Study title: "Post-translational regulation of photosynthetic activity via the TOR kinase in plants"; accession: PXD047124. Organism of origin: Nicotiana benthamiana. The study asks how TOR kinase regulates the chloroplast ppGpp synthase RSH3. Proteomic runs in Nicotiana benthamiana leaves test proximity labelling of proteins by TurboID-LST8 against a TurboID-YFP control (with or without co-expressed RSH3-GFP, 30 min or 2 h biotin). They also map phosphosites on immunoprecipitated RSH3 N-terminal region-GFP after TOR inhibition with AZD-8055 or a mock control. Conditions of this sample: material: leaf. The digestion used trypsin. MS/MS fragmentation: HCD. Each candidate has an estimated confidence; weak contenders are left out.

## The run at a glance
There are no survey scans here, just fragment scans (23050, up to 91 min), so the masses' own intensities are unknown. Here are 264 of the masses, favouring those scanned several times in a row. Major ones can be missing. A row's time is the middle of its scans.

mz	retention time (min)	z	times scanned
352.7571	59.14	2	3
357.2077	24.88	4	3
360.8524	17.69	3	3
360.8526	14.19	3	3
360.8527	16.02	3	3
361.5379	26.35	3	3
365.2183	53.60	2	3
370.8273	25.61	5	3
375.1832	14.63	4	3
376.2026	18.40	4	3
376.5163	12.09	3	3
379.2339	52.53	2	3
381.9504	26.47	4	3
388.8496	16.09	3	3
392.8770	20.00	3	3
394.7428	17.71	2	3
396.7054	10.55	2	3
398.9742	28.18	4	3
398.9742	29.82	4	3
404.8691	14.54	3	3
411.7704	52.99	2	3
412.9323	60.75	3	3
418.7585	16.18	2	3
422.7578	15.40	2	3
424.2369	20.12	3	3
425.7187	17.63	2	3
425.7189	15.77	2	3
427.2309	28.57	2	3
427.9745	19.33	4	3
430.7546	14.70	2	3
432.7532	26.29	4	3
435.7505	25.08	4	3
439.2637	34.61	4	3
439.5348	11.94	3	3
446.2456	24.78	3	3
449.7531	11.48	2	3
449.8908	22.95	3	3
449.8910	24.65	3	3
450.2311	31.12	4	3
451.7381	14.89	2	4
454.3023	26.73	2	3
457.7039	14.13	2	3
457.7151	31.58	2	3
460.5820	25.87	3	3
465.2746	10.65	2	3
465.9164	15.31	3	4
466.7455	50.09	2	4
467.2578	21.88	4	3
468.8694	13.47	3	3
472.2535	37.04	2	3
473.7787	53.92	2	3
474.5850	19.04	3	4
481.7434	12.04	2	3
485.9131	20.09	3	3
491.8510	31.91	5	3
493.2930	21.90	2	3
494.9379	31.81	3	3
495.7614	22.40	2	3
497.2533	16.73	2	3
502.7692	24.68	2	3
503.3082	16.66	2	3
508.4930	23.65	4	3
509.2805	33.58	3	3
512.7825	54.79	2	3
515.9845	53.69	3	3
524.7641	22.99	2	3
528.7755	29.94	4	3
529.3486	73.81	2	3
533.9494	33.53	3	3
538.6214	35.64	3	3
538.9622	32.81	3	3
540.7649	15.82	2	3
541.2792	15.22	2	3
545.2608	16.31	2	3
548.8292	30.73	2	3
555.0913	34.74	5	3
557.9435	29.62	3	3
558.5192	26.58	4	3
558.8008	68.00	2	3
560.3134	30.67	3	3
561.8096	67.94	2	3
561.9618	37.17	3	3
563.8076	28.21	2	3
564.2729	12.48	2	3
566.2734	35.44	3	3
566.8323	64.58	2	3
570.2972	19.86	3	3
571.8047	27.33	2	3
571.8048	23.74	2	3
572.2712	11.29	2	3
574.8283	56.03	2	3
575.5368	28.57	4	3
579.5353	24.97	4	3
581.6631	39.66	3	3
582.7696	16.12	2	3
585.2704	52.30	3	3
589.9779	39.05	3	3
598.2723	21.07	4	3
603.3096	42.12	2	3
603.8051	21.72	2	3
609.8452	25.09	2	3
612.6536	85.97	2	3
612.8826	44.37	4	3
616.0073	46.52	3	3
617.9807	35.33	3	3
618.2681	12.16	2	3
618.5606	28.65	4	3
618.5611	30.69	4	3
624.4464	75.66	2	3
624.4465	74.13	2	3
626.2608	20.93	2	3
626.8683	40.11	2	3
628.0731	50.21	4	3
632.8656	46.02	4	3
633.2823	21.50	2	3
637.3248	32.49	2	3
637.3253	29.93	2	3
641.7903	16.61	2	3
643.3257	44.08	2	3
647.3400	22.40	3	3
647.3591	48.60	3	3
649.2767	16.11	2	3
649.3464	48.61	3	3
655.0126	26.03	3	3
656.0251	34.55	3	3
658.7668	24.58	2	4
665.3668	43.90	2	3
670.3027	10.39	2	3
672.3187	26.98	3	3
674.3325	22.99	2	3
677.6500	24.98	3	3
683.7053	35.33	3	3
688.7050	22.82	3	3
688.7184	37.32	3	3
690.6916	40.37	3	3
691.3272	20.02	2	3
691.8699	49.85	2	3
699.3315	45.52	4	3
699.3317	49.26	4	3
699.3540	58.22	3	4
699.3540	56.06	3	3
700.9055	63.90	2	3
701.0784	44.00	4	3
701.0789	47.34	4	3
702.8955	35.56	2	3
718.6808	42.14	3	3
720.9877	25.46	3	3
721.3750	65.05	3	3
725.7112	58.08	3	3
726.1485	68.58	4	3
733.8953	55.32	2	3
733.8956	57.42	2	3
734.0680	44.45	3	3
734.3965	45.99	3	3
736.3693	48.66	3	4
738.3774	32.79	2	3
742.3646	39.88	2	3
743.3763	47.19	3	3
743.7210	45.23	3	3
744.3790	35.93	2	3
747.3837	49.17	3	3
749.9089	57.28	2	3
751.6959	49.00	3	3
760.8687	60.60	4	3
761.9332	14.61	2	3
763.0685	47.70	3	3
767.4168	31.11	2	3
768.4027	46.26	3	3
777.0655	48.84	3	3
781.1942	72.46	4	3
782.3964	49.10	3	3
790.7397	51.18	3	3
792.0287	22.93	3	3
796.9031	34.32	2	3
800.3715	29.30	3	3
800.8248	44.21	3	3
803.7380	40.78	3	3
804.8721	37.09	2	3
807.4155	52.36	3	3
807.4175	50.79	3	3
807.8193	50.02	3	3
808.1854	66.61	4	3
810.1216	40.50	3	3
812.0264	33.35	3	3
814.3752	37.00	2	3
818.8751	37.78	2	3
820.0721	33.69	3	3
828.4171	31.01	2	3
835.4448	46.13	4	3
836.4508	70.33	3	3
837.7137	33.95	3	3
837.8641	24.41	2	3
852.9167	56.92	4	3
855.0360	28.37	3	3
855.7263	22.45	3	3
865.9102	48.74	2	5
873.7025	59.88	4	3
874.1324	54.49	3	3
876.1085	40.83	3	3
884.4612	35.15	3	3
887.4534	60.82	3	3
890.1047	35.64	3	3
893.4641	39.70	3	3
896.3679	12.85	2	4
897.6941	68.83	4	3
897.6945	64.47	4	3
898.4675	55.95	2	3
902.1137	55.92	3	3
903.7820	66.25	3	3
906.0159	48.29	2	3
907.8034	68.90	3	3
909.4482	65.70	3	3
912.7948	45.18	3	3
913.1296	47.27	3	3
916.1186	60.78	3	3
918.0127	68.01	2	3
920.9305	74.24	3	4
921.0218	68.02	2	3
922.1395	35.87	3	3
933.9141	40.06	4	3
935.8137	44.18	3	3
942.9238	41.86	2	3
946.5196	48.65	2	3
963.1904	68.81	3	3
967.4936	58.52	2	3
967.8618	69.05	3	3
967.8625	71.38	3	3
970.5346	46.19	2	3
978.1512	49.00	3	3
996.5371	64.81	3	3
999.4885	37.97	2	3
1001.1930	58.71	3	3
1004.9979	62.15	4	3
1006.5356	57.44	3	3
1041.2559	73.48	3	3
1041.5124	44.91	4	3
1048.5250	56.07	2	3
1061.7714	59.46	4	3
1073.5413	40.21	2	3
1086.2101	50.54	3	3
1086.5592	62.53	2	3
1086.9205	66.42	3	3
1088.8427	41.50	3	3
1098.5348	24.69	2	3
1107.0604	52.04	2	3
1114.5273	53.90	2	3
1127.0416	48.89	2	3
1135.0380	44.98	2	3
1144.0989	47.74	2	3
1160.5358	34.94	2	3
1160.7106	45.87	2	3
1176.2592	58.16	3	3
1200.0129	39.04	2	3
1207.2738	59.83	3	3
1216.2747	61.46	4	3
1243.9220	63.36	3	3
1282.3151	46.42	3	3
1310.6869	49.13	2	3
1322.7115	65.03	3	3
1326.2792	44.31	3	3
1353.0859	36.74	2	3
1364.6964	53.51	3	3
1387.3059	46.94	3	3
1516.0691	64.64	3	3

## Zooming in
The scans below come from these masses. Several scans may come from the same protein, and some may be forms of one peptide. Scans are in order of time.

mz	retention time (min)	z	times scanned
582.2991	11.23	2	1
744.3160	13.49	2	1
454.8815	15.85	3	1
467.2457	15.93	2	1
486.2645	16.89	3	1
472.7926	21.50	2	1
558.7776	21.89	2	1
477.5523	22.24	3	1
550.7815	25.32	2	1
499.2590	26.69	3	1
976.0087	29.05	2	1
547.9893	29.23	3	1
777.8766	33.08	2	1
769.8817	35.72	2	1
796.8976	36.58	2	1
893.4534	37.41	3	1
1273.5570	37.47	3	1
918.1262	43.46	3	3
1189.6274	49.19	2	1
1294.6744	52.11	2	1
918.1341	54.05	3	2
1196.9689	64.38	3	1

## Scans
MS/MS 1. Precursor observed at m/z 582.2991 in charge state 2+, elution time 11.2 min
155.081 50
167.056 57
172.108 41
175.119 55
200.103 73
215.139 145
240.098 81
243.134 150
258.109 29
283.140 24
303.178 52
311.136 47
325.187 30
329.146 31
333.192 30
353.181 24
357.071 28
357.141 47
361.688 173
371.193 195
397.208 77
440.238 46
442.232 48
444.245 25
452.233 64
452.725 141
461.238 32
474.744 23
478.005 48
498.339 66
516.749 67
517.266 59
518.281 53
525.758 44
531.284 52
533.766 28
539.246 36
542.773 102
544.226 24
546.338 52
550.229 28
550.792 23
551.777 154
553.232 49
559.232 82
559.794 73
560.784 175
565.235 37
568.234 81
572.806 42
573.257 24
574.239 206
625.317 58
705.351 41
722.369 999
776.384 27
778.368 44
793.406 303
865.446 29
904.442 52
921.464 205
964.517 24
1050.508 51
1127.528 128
Peak assignments: -
Putative peptide: none found

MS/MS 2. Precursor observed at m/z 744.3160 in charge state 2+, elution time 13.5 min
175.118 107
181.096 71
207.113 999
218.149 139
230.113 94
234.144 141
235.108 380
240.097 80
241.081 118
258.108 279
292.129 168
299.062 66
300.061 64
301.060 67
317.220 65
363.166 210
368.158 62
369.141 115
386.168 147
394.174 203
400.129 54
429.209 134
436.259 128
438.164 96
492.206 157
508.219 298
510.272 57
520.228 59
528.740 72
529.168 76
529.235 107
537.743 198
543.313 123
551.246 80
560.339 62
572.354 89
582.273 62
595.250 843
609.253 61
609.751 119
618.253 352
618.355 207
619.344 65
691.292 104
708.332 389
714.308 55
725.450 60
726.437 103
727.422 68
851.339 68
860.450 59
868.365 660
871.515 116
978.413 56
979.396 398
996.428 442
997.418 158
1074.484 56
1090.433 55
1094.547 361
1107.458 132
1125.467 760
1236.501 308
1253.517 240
Peak assignments: 234.14 y2+ +SK; 394.17 y3+ +C(cam); 508.22 y4+ +N; 595.25 y5+ +S; 708.33 y6+ +L; 868.37 y7+ +C(cam); 996.43 y8+ +Q; 1125.47 y9+ +E; 1253.52 y10+ +Q; 235.11 b2+ +AY; 363.17 b3+ +Q; 492.21 b4+ +E; 851.34 y7-NH3+; 978.41 y8-H2O+; 979.40 y8-NH3+; 1107.46 y9-H2O+; 207.11 a2+; 230.11 int QE-CO; 240.10 int QE-H2O; 258.11 int QE; 292.13 int YQ; 368.16 int QEQ-H2O; 386.17 int QEQ
Putative peptide: AYQEQC(cam)LSNC(cam)SK (confidence 99%)
Protein: Serine hydroxymethyltransferase (LOC104246713, A0A1U7YG19, Nicotiana sylvestris)

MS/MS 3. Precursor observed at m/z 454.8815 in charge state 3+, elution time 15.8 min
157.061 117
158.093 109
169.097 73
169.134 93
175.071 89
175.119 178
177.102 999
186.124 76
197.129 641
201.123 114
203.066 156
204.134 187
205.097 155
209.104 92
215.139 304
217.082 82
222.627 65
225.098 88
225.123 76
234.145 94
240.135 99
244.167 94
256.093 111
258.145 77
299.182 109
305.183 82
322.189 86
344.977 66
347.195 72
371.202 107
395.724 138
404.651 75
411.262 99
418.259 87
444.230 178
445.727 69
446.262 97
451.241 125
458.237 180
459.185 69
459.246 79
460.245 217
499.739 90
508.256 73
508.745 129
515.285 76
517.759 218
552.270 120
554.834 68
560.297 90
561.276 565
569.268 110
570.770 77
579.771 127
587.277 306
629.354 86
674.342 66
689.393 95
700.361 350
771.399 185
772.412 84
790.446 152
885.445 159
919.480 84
Peak assignments: 234.15 y2+ +SK; 371.20 y3+ +H; 458.24 y4+ +S; 587.28 y5+ +E; 700.36 y6+ +L; 771.40 y7+ +A; 885.45 y8+ +N; 579.77 y11++ +GSE; 205.10 b2+ +GF; 569.27 y5-H2O+; 570.77 y11-H2O++; 177.10 a2+
Putative peptide: GFGSENALESHSK (confidence 99%)
Protein: Histone deacetylase HDT1-like (LOC104215953, A0A1U7VH13, Nicotiana sylvestris)
Apparently also in the isolation window: EISDETDRITGK/3 at m/z 455.23, with 204.13 y2+; 305.18 y3+; 689.39 y6+; 790.45 y7+; 919.48 y8+

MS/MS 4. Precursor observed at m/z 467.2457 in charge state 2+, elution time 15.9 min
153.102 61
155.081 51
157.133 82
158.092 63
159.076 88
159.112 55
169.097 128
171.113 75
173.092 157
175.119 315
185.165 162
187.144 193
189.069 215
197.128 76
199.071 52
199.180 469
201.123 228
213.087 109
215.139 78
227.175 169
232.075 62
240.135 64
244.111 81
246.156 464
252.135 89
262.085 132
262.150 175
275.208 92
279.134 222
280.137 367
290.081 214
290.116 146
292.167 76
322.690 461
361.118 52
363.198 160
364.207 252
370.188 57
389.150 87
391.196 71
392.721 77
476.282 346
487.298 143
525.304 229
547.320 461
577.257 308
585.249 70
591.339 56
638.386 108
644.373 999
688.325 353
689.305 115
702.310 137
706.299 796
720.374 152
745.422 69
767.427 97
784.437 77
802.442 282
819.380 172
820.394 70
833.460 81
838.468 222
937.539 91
Peak assignments: 175.12 y1+ +R; 262.15 y2+ +S; 363.20 y3+ +T; 476.28 y4+ +L; 547.32 y5+ +A; 644.37 y6+ +P; 322.69 y6++; 745.42 y7+ +T; 802.44 y8+ +G; 189.07 b2+ +MG; 290.12 b3+ +T; 158.09 y1-NH3+; 364.21 y7-H2O++; 784.44 y8-H2O+; 392.72 y8-H2O++
Putative peptide: MGTPALTSR (confidence 99%)
Protein: Serine hydroxymethyltransferase (LOC104246713, A0A1U7YG19, Nicotiana sylvestris)

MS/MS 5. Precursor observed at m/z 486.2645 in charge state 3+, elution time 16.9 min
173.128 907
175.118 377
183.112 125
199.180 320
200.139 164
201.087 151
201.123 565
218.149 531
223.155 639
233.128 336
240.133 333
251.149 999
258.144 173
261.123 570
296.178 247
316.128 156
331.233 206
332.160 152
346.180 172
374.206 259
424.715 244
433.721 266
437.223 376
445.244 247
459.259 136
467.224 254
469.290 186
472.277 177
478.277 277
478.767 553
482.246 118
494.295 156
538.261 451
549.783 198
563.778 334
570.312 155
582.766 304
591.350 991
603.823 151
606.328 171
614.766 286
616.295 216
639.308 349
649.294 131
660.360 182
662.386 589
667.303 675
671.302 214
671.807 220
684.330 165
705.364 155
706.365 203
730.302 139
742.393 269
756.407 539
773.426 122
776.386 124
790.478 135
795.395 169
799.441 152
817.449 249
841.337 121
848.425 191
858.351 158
Peak assignments: -
Putative peptide: unassigned

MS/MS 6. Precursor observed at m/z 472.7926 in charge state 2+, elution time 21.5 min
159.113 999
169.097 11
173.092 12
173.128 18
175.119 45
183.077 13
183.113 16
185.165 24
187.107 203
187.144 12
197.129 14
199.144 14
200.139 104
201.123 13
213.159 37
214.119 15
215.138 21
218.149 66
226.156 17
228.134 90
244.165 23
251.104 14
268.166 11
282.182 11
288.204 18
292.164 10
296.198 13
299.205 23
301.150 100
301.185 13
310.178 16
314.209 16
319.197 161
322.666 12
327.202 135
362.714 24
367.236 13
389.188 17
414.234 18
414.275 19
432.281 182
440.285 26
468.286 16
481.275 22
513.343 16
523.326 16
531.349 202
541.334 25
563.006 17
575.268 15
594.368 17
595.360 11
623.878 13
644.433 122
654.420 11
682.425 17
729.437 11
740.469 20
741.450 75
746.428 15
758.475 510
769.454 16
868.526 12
Peak assignments: 218.15 y2+ +AK; 319.20 y3+ +T; 432.28 y4+ +L; 531.35 y5+ +V; 644.43 y6+ +L; 758.48 y7+ +N; 187.11 b2+ +SV; 301.15 b3+ +N; 414.23 b4+ +L; 200.14 y2-H2O+; 201.12 y2-NH3+; 301.19 y3-H2O+; 414.28 y4-H2O+; 513.34 y5-H2O+; 314.21 y6-NH3++; 740.47 y7-H2O+; 741.45 y7-NH3+; 169.10 b2-H2O+; 159.11 a2+; 173.09 int TA; 185.17 int LV-CO; 187.14 int LT-CO; 197.13 int LT-H2O; 213.16 int LV; 214.12 int VN; 215.14 int LT; 228.13 int NL; 327.20 int VNL; 440.29 int NLVL
Putative peptide: SVNLVLTAK (confidence 99%)
Protein: Protein EXORDIUM-like 2 (LOC104213159, A0A1U7V7E4, Nicotiana sylvestris)

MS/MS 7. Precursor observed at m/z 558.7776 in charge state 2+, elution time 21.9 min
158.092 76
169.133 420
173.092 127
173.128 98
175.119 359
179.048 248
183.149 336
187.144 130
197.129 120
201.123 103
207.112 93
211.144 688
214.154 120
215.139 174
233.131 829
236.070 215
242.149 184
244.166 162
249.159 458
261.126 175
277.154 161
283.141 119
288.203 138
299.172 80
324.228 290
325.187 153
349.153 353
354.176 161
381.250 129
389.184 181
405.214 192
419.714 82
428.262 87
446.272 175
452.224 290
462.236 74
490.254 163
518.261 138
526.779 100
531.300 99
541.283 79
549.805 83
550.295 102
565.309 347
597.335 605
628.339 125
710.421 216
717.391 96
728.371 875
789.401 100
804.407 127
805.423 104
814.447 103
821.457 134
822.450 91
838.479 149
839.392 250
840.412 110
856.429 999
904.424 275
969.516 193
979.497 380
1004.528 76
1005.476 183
Peak assignments: 175.12 y1+ +R; 452.22 y3+ +NY; 565.31 y4+ +I; 728.37 y5+ +Y; 856.43 y6+ +Q; 969.52 y7+ +L; 261.13 b2+ +M(ox)L; 389.18 b3+ +Q; 158.09 y1-NH3+; 197.13 b2-CH4SO+; 325.19 b3-CH4SO+; 233.13 a2+; 526.78 parent-CH4SO++; 405.21 int LQY
Putative peptide: M(ox)LQYINYR (confidence 99%)
Protein: Small nuclear ribonucleoprotein-associated protein (LOC104222971, A0A1U7WD94, Nicotiana sylvestris)

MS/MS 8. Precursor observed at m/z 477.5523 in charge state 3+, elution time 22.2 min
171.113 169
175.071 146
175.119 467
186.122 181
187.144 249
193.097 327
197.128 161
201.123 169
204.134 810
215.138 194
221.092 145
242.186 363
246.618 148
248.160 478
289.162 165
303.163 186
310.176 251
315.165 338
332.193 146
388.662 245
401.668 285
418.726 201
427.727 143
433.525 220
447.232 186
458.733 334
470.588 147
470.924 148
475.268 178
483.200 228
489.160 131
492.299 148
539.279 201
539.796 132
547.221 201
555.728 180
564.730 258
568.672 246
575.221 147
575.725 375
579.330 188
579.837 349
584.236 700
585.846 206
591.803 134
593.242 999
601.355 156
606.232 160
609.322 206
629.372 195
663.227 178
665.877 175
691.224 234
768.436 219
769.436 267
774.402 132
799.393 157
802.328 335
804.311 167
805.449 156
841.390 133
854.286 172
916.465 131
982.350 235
Peak assignments: -
Putative peptide: not identified

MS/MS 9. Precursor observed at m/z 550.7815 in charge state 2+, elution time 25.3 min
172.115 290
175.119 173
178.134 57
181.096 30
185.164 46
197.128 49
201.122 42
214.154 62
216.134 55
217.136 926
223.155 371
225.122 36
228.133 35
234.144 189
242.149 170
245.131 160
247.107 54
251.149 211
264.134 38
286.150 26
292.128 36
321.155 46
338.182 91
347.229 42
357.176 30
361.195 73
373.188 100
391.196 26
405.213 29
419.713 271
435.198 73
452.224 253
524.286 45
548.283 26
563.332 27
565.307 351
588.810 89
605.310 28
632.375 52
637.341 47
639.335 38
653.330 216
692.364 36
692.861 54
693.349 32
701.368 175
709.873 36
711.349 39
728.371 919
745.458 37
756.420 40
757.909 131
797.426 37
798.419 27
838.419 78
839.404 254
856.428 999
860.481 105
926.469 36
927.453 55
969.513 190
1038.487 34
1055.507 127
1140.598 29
Compared with scan 7, this peptide measures about 15.99 Da lighter. Shared peaks include that scan's y1+, y3+, y4+, y5+, y6+ and y7+. Shifted by that mass: that scan's b2+ to 245.13, b3+ to 373.19.
Peak assignments: 175.12 y1+ +R; 338.18 y2+ +Y; 452.22 y3+ +N; 565.31 y4+ +I; 728.37 y5+ +Y; 856.43 y6+ +Q; 969.51 y7+ +L; 245.13 b2+ +ML; 373.19 b3+ +Q; 321.16 y2-NH3+; 435.20 y3-NH3+; 548.28 y4-NH3+; 711.35 y5-NH3+; 839.40 y6-NH3+; 217.14 a2+; 214.15 int LQ-CO; 228.13 int IN; 242.15 int LQ; 264.13 int QY-CO; 292.13 int QY; 391.20 int YIN; 405.21 int LQY
Putative peptide: MLQYINYR (confidence 99%)
Protein: Small nuclear ribonucleoprotein-associated protein (LOC104222971, A0A1U7WD94, Nicotiana sylvestris)

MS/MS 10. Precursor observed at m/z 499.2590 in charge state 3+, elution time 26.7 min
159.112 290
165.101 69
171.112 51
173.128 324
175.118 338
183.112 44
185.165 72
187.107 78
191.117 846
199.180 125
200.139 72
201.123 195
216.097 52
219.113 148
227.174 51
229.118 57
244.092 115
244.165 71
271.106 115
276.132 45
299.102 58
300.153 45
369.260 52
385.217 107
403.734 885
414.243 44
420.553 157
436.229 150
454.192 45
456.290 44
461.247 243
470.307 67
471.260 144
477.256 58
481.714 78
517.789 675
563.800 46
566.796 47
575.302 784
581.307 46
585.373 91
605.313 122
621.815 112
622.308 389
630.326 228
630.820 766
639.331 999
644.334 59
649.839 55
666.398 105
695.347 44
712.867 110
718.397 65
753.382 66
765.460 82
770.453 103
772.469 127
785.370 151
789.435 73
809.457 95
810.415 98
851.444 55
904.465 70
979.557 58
Peak assignments: 175.12 y1+ +R; 403.73 y6++; 461.25 y7++ +D; 517.79 y8++ +L; 575.30 y9++ +D; 639.33 y10++ +Q; 712.87 y11++ +F; 219.11 b2+ +AF; 477.26 y3-NH3+; 605.31 y4-NH3+; 718.40 y5-NH3+; 789.44 y6-NH3+; 904.47 y7-NH3+; 630.33 y10-H2O++; 630.82 y10-NH3++; 191.12 a2+; 201.12 int DL-CO; 216.10 int QD-CO; 229.12 int DL; 244.09 int QD; 276.13 int FQ; 300.15 int LDA
Putative peptide: AFQDLDALQYRR (confidence 99%)
Protein: Probable xyloglucan endotransglucosylase/hydrolase protein (XTH, P93349, Nicotiana tabacum)

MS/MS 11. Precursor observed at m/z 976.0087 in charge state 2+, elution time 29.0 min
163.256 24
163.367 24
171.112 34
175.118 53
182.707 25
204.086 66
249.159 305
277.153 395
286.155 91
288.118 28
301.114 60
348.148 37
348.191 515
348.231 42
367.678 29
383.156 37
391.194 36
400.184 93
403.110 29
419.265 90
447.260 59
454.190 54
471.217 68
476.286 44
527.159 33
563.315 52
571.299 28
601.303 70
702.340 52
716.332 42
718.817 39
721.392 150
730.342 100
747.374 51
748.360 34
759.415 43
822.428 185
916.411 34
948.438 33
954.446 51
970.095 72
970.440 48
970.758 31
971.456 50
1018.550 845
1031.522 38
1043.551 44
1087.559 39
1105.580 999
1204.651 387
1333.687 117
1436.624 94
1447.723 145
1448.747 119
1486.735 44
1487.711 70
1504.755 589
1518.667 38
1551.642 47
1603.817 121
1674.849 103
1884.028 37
Peak assignments: 175.12 y1+ +R; 476.29 y4+ +SLT; 563.32 y5+ +S; 721.39 y7+ +GT; 822.43 y8+ +T; 1018.55 y10+ +PV; 1105.58 y11+ +S; 1204.65 y12+ +V; 1333.69 y13+ +E; 1447.72 y14+ +N; 1504.76 y15+ +G; 1603.82 y16+ +V; 1674.85 y17+ +A; 277.15 b2+ +YI; 348.19 b3+ +A; 447.26 b4+ +V; 747.37 b7+ +GNE; 1087.56 y11-H2O+; 1486.74 y15-H2O+; 1487.71 y15-NH3+; 601.30 b6-NH3+; 730.34 b7-NH3+; 249.16 a2+; 419.27 a4+; 171.11 int AV; 301.11 int GNE; 400.18 int VGNE
Putative peptide: YIAVGNEVSPVTGTSSLTR (confidence 99%)
Protein: LOW QUALITY PROTEIN: lichenase-like (LOC107809780, A0AC58TQA3, Nicotiana tabacum)

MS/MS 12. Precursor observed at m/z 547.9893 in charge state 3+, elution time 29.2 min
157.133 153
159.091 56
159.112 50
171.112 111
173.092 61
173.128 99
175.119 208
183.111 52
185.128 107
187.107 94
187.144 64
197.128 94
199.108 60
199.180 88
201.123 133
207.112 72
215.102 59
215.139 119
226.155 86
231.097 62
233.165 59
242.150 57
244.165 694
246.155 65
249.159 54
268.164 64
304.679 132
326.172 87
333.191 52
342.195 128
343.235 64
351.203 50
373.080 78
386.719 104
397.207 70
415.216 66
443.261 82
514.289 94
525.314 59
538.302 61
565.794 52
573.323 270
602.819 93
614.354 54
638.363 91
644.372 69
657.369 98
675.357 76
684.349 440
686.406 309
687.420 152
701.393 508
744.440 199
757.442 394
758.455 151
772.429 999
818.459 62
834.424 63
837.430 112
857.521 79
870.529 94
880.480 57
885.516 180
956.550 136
Peak assignments: 244.17 y2+ +PK; 343.24 y3+ +V; 573.32 y5+ +TE; 686.41 y6+ +L; 757.44 y7+ +A; 870.53 y8+ +L; 644.37 b6+; 701.39 b7+ +G; 351.20 b7++; 772.43 b8+ +A; 386.72 b8++; 885.52 b9+ +L; 443.26 b9++; 956.55 b10+ +A; 226.16 y2-H2O+; 525.31 b5-H2O+; 342.20 b7-H2O++; 744.44 a8+; 857.52 a9+; 157.13 int AL-CO; 159.11 int VS-CO; 185.13 int AL; 187.11 int VS; 187.14 int LT-CO; 197.13 int VP; 215.14 int LT; 231.10 int TE; 242.15 int GAL; 326.17 int EVP; 415.22 int ALTE
Putative peptide: RIVSSTGALALTEVPK (confidence 99%)
Protein: Dihydrolipoyl dehydrogenase (LOC104240233, A0A1U7XQY7, Nicotiana sylvestris)

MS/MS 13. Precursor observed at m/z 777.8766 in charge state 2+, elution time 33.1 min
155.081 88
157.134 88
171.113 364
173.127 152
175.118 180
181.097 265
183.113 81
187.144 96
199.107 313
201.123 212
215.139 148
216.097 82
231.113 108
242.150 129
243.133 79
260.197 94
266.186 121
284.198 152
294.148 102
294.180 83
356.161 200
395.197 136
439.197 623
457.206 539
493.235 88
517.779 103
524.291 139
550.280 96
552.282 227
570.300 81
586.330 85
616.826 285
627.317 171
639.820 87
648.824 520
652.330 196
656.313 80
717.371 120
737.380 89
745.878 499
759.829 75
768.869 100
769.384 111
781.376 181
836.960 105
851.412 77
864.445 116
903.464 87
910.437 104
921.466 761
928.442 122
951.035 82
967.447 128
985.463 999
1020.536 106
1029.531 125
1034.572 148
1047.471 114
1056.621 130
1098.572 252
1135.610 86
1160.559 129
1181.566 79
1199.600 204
Peak assignments: 294.15 y2+ +M(ox)K; 395.20 y3+ +T; 652.33 y5+ +KE; 781.38 y6+ +E; 928.44 y7+ +F; 985.46 y8+ +G; 493.24 y8++; 1199.60 y10+ +TI; 648.82 y11++ +P; 356.16 b3+ +(pyro)-QFP; 457.21 b4+ +T; 570.30 b5+ +I; 627.32 b6+ +G; 1160.56 b10+; 864.45 y7-CH4SO+; 910.44 y7-H2O+; 921.47 y8-CH4SO+; 967.45 y8-H2O+; 1181.57 y10-H2O+; 616.83 y11-CH4SO++; 639.82 y11-H2O++; 439.20 b4-H2O+; 552.28 b5-H2O+; 231.11 a2+; 745.88 parent-CH4SO++; 768.87 parent-H2O++; 171.11 int IG; 181.10 int PT-H2O; 187.14 int TI-CO; 199.11 int PT; 215.14 int TI
Putative peptide: (pyro)-QFPTIGFEKETM(ox)K (confidence 99%)
Protein: Serine hydroxymethyltransferase (LOC104246713, A0A1U7YG19, Nicotiana sylvestris)

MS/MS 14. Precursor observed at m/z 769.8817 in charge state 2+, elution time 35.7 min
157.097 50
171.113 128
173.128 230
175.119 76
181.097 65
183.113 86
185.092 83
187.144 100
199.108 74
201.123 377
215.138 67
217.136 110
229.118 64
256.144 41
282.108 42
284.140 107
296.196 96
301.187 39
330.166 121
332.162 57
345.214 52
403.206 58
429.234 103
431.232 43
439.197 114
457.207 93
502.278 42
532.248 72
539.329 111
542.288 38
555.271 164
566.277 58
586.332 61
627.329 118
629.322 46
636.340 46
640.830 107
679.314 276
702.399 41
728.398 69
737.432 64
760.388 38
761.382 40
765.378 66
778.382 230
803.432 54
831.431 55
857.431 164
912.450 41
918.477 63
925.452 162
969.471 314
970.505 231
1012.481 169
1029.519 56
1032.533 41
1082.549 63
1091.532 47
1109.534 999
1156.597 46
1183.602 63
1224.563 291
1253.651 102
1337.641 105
Against scan 13, this peptide measures about 15.99 Da lighter. Shared peaks include scan 13's b4+. Shifted by that mass: that scan's y5+ to 636.34, y6+ to 765.38, y7+ to 912.45, y8+ to 969.47, y10+ to 1183.60.
Peak assignments: 636.34 y5+; 765.38 y6+ +E; 912.45 y7+ +F; 969.47 y8+ +G; 1082.55 y9+ +I; 1183.60 y10+ +T; 640.83 y11++ +P; 457.21 b4+; 439.20 b4-H2O+
Putative peptide: (pyro)-QFPTIGFEKETMK (confidence 90%)
Protein: Serine hydroxymethyltransferase (LOC104246713, A0A1U7YG19, Nicotiana sylvestris)
Apparently also in the isolation window: GLNPWIEVDGGVGPK/2 at m/z 769.40, with 171.11 b2+; 301.19 y3+; 629.32 y7+; 728.40 y8+; 857.43 y9+; 1156.60 y11+; 1253.65 y12+

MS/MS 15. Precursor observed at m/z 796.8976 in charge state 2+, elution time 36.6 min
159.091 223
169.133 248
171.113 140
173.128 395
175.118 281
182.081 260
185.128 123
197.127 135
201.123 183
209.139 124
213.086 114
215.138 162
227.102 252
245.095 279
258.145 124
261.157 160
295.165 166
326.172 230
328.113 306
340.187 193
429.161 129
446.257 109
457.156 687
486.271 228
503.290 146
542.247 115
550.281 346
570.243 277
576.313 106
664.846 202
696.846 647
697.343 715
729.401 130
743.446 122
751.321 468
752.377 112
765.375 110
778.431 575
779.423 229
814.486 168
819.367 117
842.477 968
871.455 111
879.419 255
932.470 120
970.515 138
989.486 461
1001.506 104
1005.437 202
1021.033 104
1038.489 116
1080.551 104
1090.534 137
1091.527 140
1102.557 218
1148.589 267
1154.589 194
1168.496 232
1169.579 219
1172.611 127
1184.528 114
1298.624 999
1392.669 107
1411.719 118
Peak assignments: 182.08 y1+ +Y; 295.17 y2+ +I; 751.32 y6+; 503.29 b4+; 729.40 b6+ +PE; 842.48 b7+ +I; 1169.58 b10+ +PDD; 1298.62 b11+ +E; 1411.72 b12+ +I; 486.27 b4-NH3+; 697.34 b12-H2O++; 814.49 a7+; 326.17 int IPD; 328.11 int PDD; 340.19 int PEI; 457.16 int PDDE; 570.24 int PDDEI
Putative peptide: KFLNPEIPDDEIY (confidence 99%)
Protein: ATP-dependent Clp protease proteolytic subunit (LOC104244219, A0A1U7Y432, Nicotiana sylvestris)

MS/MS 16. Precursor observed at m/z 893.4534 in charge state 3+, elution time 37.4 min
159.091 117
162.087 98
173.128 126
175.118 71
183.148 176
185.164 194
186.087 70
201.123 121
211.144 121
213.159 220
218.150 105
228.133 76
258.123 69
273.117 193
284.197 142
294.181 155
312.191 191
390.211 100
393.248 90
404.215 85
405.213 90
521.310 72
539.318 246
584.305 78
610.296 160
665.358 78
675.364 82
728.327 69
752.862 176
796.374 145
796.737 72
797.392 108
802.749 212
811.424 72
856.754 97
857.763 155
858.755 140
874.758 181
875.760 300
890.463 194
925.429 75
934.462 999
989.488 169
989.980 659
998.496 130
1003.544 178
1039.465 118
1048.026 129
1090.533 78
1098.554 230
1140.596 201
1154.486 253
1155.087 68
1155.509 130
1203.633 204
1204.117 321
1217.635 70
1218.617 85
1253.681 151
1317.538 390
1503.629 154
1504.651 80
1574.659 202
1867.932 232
Peak assignments: 218.15 y2+ +AK; 404.22 y4+ +GE; 675.36 y7+ +ASL; 890.46 y9+ +SQ; 1003.54 y10+ +L; 1140.60 y11+ +H; 1253.68 y12+ +L; 1867.93 y18+; 934.46 y18++; 998.50 y19++ +Q; 1048.03 y20++ +V; 1098.55 y21++ +T; 1155.09 y22++ +L; 1203.63 y23++ +P; 802.75 y23+++; 273.12 b3+ +SGQ; 584.31 b6+ +PLT; 811.42 b8+ +VQ; 201.12 y2-NH3+; 989.49 y19-H2O++; 989.98 y19-NH3++; 665.36 b7-H2O+; 183.15 int PL-CO; 186.09 int GQ; 211.14 int PL; 228.13 int VQ; 294.18 int PLT-H2O; 312.19 int PLT; 539.32 int PLTVQ
Putative peptide: SGQPLTVQPGDDMVLHLSQASLGEAK (confidence 99%)
Protein: a variant or close relative of Histone deacetylase HDT1-like (LOC104215953, A0A1U7VH13, Nicotiana sylvestris)
Apparently also in the isolation window: VIAWYDNEWGYSQR/2 at m/z 893.91, with 175.12 y1+; 213.16 b2+; 284.20 b3+; 390.21 y3+; 610.30 y5+; 796.37 y6+; 1039.47 y8+; 1154.49 y9+; 1503.63 y11+; 1574.66 y12+

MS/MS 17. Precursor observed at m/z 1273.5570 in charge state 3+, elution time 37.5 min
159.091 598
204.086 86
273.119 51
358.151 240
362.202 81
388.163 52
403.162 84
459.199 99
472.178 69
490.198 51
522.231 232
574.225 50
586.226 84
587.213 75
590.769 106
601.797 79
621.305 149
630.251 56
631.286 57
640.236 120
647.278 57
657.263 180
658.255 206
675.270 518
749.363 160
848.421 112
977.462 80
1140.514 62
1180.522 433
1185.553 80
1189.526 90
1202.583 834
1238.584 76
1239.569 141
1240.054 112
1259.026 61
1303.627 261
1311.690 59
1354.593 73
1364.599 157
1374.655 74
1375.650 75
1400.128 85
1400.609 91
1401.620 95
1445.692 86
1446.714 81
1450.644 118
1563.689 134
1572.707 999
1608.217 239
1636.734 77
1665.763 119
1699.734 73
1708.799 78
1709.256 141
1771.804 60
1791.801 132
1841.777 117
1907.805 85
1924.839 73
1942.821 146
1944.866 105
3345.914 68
Peak assignments: 362.20 y3+ +NTK; 522.23 y4+ +C(cam); 621.31 y5+ +V; 749.36 y6+ +Q; 848.42 y7+ +V; 977.46 y8+ +E; 1202.58 y10+ +PQ; 601.80 y10++; 1303.63 y11+ +T; 1374.66 y12+ +A; 1445.69 y13+ +A; 1791.80 y16+ +GC(cam)E; 1239.57 y22++; 1364.60 y24++ +SY; 1400.13 y25++ +A; 1450.64 y26++ +T; 1572.71 y28++ +PF; 1608.22 y29++ +A; 403.16 b3+ +TDW; 490.20 b4+ +S; 675.27 b6+ +NA; 1185.55 y10-NH3+; 1180.52 y21-NH3++; 1563.69 y28-H2O++; 1699.73 y31-H2O++; 472.18 b4-H2O+; 586.23 b5-H2O+; 587.21 b5-NH3+; 657.26 b6-H2O+; 658.26 b6-NH3+; 647.28 a6+; 273.12 int SNA; 388.16 int WSN; 459.20 int WSNA; 159.09 immonium W; 1375.65 y12+ isotope
Putative peptide: TDWSNAPFTASYTSFHVDGC(cam)EAATPQEVQVC(cam)NTK (confidence 99%)
Protein: Probable xyloglucan endotransglucosylase/hydrolase protein (XTH, P93349, Nicotiana tabacum)

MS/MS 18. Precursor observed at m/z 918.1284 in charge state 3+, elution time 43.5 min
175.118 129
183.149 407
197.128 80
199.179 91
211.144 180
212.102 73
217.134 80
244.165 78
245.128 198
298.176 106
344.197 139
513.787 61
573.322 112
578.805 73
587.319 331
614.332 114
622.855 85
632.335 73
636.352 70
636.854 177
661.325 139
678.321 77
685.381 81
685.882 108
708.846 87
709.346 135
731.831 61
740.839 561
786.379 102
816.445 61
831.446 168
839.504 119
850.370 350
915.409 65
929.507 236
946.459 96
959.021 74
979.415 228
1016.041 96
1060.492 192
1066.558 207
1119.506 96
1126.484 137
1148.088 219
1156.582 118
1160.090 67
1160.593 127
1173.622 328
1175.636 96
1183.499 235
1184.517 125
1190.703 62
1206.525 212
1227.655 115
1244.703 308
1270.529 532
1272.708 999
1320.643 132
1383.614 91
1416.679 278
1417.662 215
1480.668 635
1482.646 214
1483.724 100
Peak assignments: 175.12 y1+ +R; 661.33 y6+; 831.45 y8+ +GI; 946.46 y9+ +D; 1060.49 y10+ +N; 1320.64 y12+ +FI; 1483.72 y13+ +Y; 1156.58 b10+; 199.18 a2+
Putative peptide: LLQSQTNLEELYFINDGISQEAAR (confidence 90%)
Protein: RAN GTPase-activating protein 2 (RanGAP2, A5JGX6, Nicotiana benthamiana)

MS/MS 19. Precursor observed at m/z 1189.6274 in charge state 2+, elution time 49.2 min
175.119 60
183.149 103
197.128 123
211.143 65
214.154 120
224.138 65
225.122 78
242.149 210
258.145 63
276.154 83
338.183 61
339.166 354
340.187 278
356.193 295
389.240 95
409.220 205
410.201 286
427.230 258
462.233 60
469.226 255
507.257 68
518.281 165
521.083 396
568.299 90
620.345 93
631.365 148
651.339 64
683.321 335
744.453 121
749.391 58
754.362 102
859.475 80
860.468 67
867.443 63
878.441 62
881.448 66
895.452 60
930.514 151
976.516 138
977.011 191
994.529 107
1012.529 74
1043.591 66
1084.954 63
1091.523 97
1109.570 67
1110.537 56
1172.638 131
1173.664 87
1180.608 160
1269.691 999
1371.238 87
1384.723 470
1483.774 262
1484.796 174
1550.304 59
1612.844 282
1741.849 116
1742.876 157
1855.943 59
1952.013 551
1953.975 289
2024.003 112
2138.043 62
Peak assignments: 276.15 y2+ +EK; 389.24 y3+ +L; 518.28 y4+ +E; 631.37 y5+ +I; 744.45 y6+ +I; 859.48 y7+ +D; 930.51 y8+ +A; 1043.59 y9+ +I; 1172.64 y10+ +E; 1269.69 y11+ +P; 1384.72 y12+ +D; 1483.77 y13+ +V; 1612.84 y14+ +E; 1952.01 y17+ +PLE; 976.52 y17++; 242.15 b2+ +QL; 356.19 b3+ +N; 427.23 b4+ +A; 895.45 b8+; 994.53 b9+ +V; 258.15 y2-H2O+; 224.14 b2-H2O+; 225.12 b2-NH3+; 338.18 b3-H2O+; 339.17 b3-NH3+; 409.22 b4-H2O+; 410.20 b4-NH3+; 507.26 b5-NH3+; 620.35 b6-NH3+; 749.39 b7-NH3+; 1091.52 b10-H2O+; 214.15 a2+; 1180.61 parent-H2O++; 183.15 int PL-CO; 211.14 int PL; 340.19 int PLE; 469.23 int PLEE; 568.30 int PLEEV; 683.32 int PLEEVD; 977.01 y17++ isotope
Putative peptide: QLNAPLEEVDPEIADIIELEK (confidence 90%)
Protein: Serine hydroxymethyltransferase (LOC104246713, A0A1U7YG19, Nicotiana sylvestris)

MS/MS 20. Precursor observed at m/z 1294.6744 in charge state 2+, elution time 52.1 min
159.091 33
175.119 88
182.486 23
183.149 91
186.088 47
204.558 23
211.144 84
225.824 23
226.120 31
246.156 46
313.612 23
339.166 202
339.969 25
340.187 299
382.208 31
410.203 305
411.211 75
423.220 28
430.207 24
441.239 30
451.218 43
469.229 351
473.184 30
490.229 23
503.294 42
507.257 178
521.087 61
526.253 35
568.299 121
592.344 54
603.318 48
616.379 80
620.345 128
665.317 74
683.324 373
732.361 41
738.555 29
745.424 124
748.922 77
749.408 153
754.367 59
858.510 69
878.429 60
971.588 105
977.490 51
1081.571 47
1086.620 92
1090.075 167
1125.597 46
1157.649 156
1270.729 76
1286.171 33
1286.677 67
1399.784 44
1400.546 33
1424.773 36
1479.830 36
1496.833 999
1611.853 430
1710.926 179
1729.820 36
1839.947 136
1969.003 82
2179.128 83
Peak assignments: 175.12 y1+ +R; 246.16 y2+ +A; 503.29 y4+ +EK; 616.38 y5+ +L; 745.42 y6+ +E; 858.51 y7+ +I; 971.59 y8+ +I; 1086.62 y9+ +D; 1157.65 y10+ +A; 1270.73 y11+ +I; 1399.78 y12+ +E; 1496.83 y13+ +P; 748.92 y13++; 1611.85 y14+ +D; 1710.93 y15+ +V; 1839.95 y16+ +E; 1969.00 y17+ +E; 2179.13 y19+ +PL; 1090.08 y19++; 1125.60 y20++ +A; 339.17 b3+ +(pyro)-QLN; 410.20 b4+ +A; 507.26 b5+ +P; 620.35 b6+ +L; 878.43 b8+ +EE; 977.49 b9+ +V; 1479.83 y13-NH3+; 1081.57 y19-NH3++; 490.23 b5-NH3+; 603.32 b6-NH3+; 732.36 b7-NH3+; 382.21 a4+; 592.34 a6+; 1286.17 parent-NH3++; 183.15 int PL-CO; 186.09 int NA; 211.14 int PL; 340.19 int PLE; 469.23 int PLEE; 473.18 int EEVD; 526.25 int PEIAD; 568.30 int PLEEV; 683.32 int PLEEVD; 1286.68 parent-NH3++ isotope
Putative peptide: (pyro)-QLNAPLEEVDPEIADIIELEKAR (confidence 99%)
Protein: Serine hydroxymethyltransferase (LOC104246713, A0A1U7YG19, Nicotiana sylvestris)

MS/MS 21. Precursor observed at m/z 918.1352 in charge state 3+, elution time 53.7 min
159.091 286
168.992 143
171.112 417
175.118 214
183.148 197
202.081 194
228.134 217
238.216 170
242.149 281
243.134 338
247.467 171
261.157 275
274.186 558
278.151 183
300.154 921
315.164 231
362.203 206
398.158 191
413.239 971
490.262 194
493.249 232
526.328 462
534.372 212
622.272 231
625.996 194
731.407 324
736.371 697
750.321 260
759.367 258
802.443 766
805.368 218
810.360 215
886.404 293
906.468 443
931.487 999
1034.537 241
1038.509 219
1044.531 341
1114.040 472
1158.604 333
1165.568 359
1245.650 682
Peak assignments: 261.16 y2+ +NK; 362.20 y3+ +T; 493.25 y4+ +M; 736.37 y7+ +GSV; 906.47 y9+ +AV; 1034.54 y10+ +Q; 1165.57 y11+ +M; 1114.04 y21++; 171.11 b2+ +GL; 300.15 b3+ +E; 413.24 b4+ +L; 526.33 b5+ +I; 228.13 int AVG; 315.16 int AVGS
Putative peptide: GLELIPSENFTSLSVMQAVGSVMTNK (confidence 90%)
Protein: a variant or close relative of Serine hydroxymethyltransferase (LOC104246713, A0A1U7YG19, Nicotiana sylvestris)

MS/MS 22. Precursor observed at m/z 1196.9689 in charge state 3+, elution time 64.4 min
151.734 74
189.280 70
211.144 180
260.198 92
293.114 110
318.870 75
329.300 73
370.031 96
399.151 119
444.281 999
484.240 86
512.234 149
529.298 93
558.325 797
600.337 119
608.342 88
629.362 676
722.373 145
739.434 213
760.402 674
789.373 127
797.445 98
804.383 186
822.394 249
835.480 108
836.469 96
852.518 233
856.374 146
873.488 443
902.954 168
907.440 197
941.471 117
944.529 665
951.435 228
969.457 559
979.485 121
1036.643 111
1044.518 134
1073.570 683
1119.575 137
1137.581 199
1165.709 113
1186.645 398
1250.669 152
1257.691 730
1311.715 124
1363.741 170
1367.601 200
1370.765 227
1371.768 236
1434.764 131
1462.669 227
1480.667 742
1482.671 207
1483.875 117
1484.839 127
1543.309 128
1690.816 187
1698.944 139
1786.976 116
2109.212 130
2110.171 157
Peak assignments: 260.20 y2+ +IK; 444.28 y4+ +PS; 558.33 y5+ +N; 629.36 y6+ +A; 760.40 y7+ +M; 873.49 y8+ +L; 944.53 y9+ +A; 1073.57 y10+ +E; 1186.65 y11+ +L; 1257.69 y12+ +A; 1370.77 y13+ +L; 1483.88 y14+ +L; 1698.94 y17+ +GSA; 2109.21 y21+; 822.39 b7+; 969.46 b8+ +F; 1367.60 b12+; 1480.67 b13+ +I; 1690.82 b15+ +PI; 804.38 b7-H2O+; 951.44 b8-H2O+; 1462.67 b13-H2O+; 211.14 int IP; 293.11 int YE; 399.15 int PGDE; 512.23 int PGDEI; 1371.77 y13+ isotope
Putative peptide: ELLSSYEFPGDEIPIISGSALLALEALMANPSIK (confidence 99%)
Protein: Elongation factor TuB, chloroplastic (TUFB, Q43364, Nicotiana sylvestris)

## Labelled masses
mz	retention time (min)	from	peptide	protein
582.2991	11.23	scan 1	unassigned	-
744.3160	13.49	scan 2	AYQEQC(cam)LSNC(cam)SK	Serine hydroxymethyltransferase (A0A1U7YG19)
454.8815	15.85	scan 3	GFGSENALESHSK	Histone deacetylase HDT1-like (A0A1U7VH13)
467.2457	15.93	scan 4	MGTPALTSR	Serine hydroxymethyltransferase (A0A1U7YG19)
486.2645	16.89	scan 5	unassigned	-
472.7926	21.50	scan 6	SVNLVLTAK	Protein EXORDIUM-like 2 (A0A1U7V7E4)
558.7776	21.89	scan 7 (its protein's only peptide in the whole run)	M(ox)LQYINYR	Small nuclear ribonucleoprotein-associated protein (A0A1U7WD94) (rests on one peptide)
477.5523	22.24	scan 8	unassigned	-
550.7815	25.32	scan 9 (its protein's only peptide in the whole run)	MLQYINYR	Small nuclear ribonucleoprotein-associated protein (A0A1U7WD94) (rests on one peptide)
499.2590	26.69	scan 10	AFQDLDALQYRR	XTH
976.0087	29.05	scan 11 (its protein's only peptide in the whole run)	YIAVGNEVSPVTGTSSLTR	LOW QUALITY PROTEIN: lichenase-like (A0AC58TQA3) (rests on one peptide)
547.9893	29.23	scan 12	RIVSSTGALALTEVPK	Dihydrolipoyl dehydrogenase (A0A1U7XQY7)
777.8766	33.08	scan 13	(pyro)-QFPTIGFEKETM(ox)K	Serine hydroxymethyltransferase (A0A1U7YG19)
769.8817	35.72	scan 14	(pyro)-QFPTIGFEKETMK	Serine hydroxymethyltransferase (A0A1U7YG19)
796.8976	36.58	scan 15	KFLNPEIPDDEIY	ATP-dependent Clp protease proteolytic subunit (A0A1U7Y432)
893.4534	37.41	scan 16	SGQPLTVQPGDDMVLHLSQASLGEAK	a variant or close relative of Histone deacetylase HDT1-like (A0A1U7VH13)
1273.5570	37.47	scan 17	TDWSNAPFTASYTSFHVDGC(cam)EAATPQEVQVC(cam)NTK	XTH
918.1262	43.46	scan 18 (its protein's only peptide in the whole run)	LLQSQTNLEELYFINDGISQEAAR	RanGAP2 (rests on one peptide)
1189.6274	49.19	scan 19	QLNAPLEEVDPEIADIIELEK	Serine hydroxymethyltransferase (A0A1U7YG19)
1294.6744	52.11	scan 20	(pyro)-QLNAPLEEVDPEIADIIELEKAR	Serine hydroxymethyltransferase (A0A1U7YG19)
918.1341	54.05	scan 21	GLELIPSENFTSLSVMQAVGSVMTNK	a variant or close relative of Serine hydroxymethyltransferase (A0A1U7YG19)
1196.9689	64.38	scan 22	ELLSSYEFPGDEIPIISGSALLALEALMANPSIK	TUFB

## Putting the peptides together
- Scans 2, 4, 13, 14, 19, 20 and 21: 6 peptides of Serine hydroxymethyltransferase (LOC104246713, A0A1U7YG19, Nicotiana sylvestris) or of its close relatives.
- Scans 3 and 16: 2 peptides of Histone deacetylase HDT1-like (LOC104215953, A0A1U7VH13, Nicotiana sylvestris) or of its close relatives.
- Scans 10 and 17: 2 peptides of Probable xyloglucan endotransglucosylase/hydrolase protein (XTH, P93349, Nicotiana tabacum). These scans cover residues 209-242 and 251-262 of its 295 residues.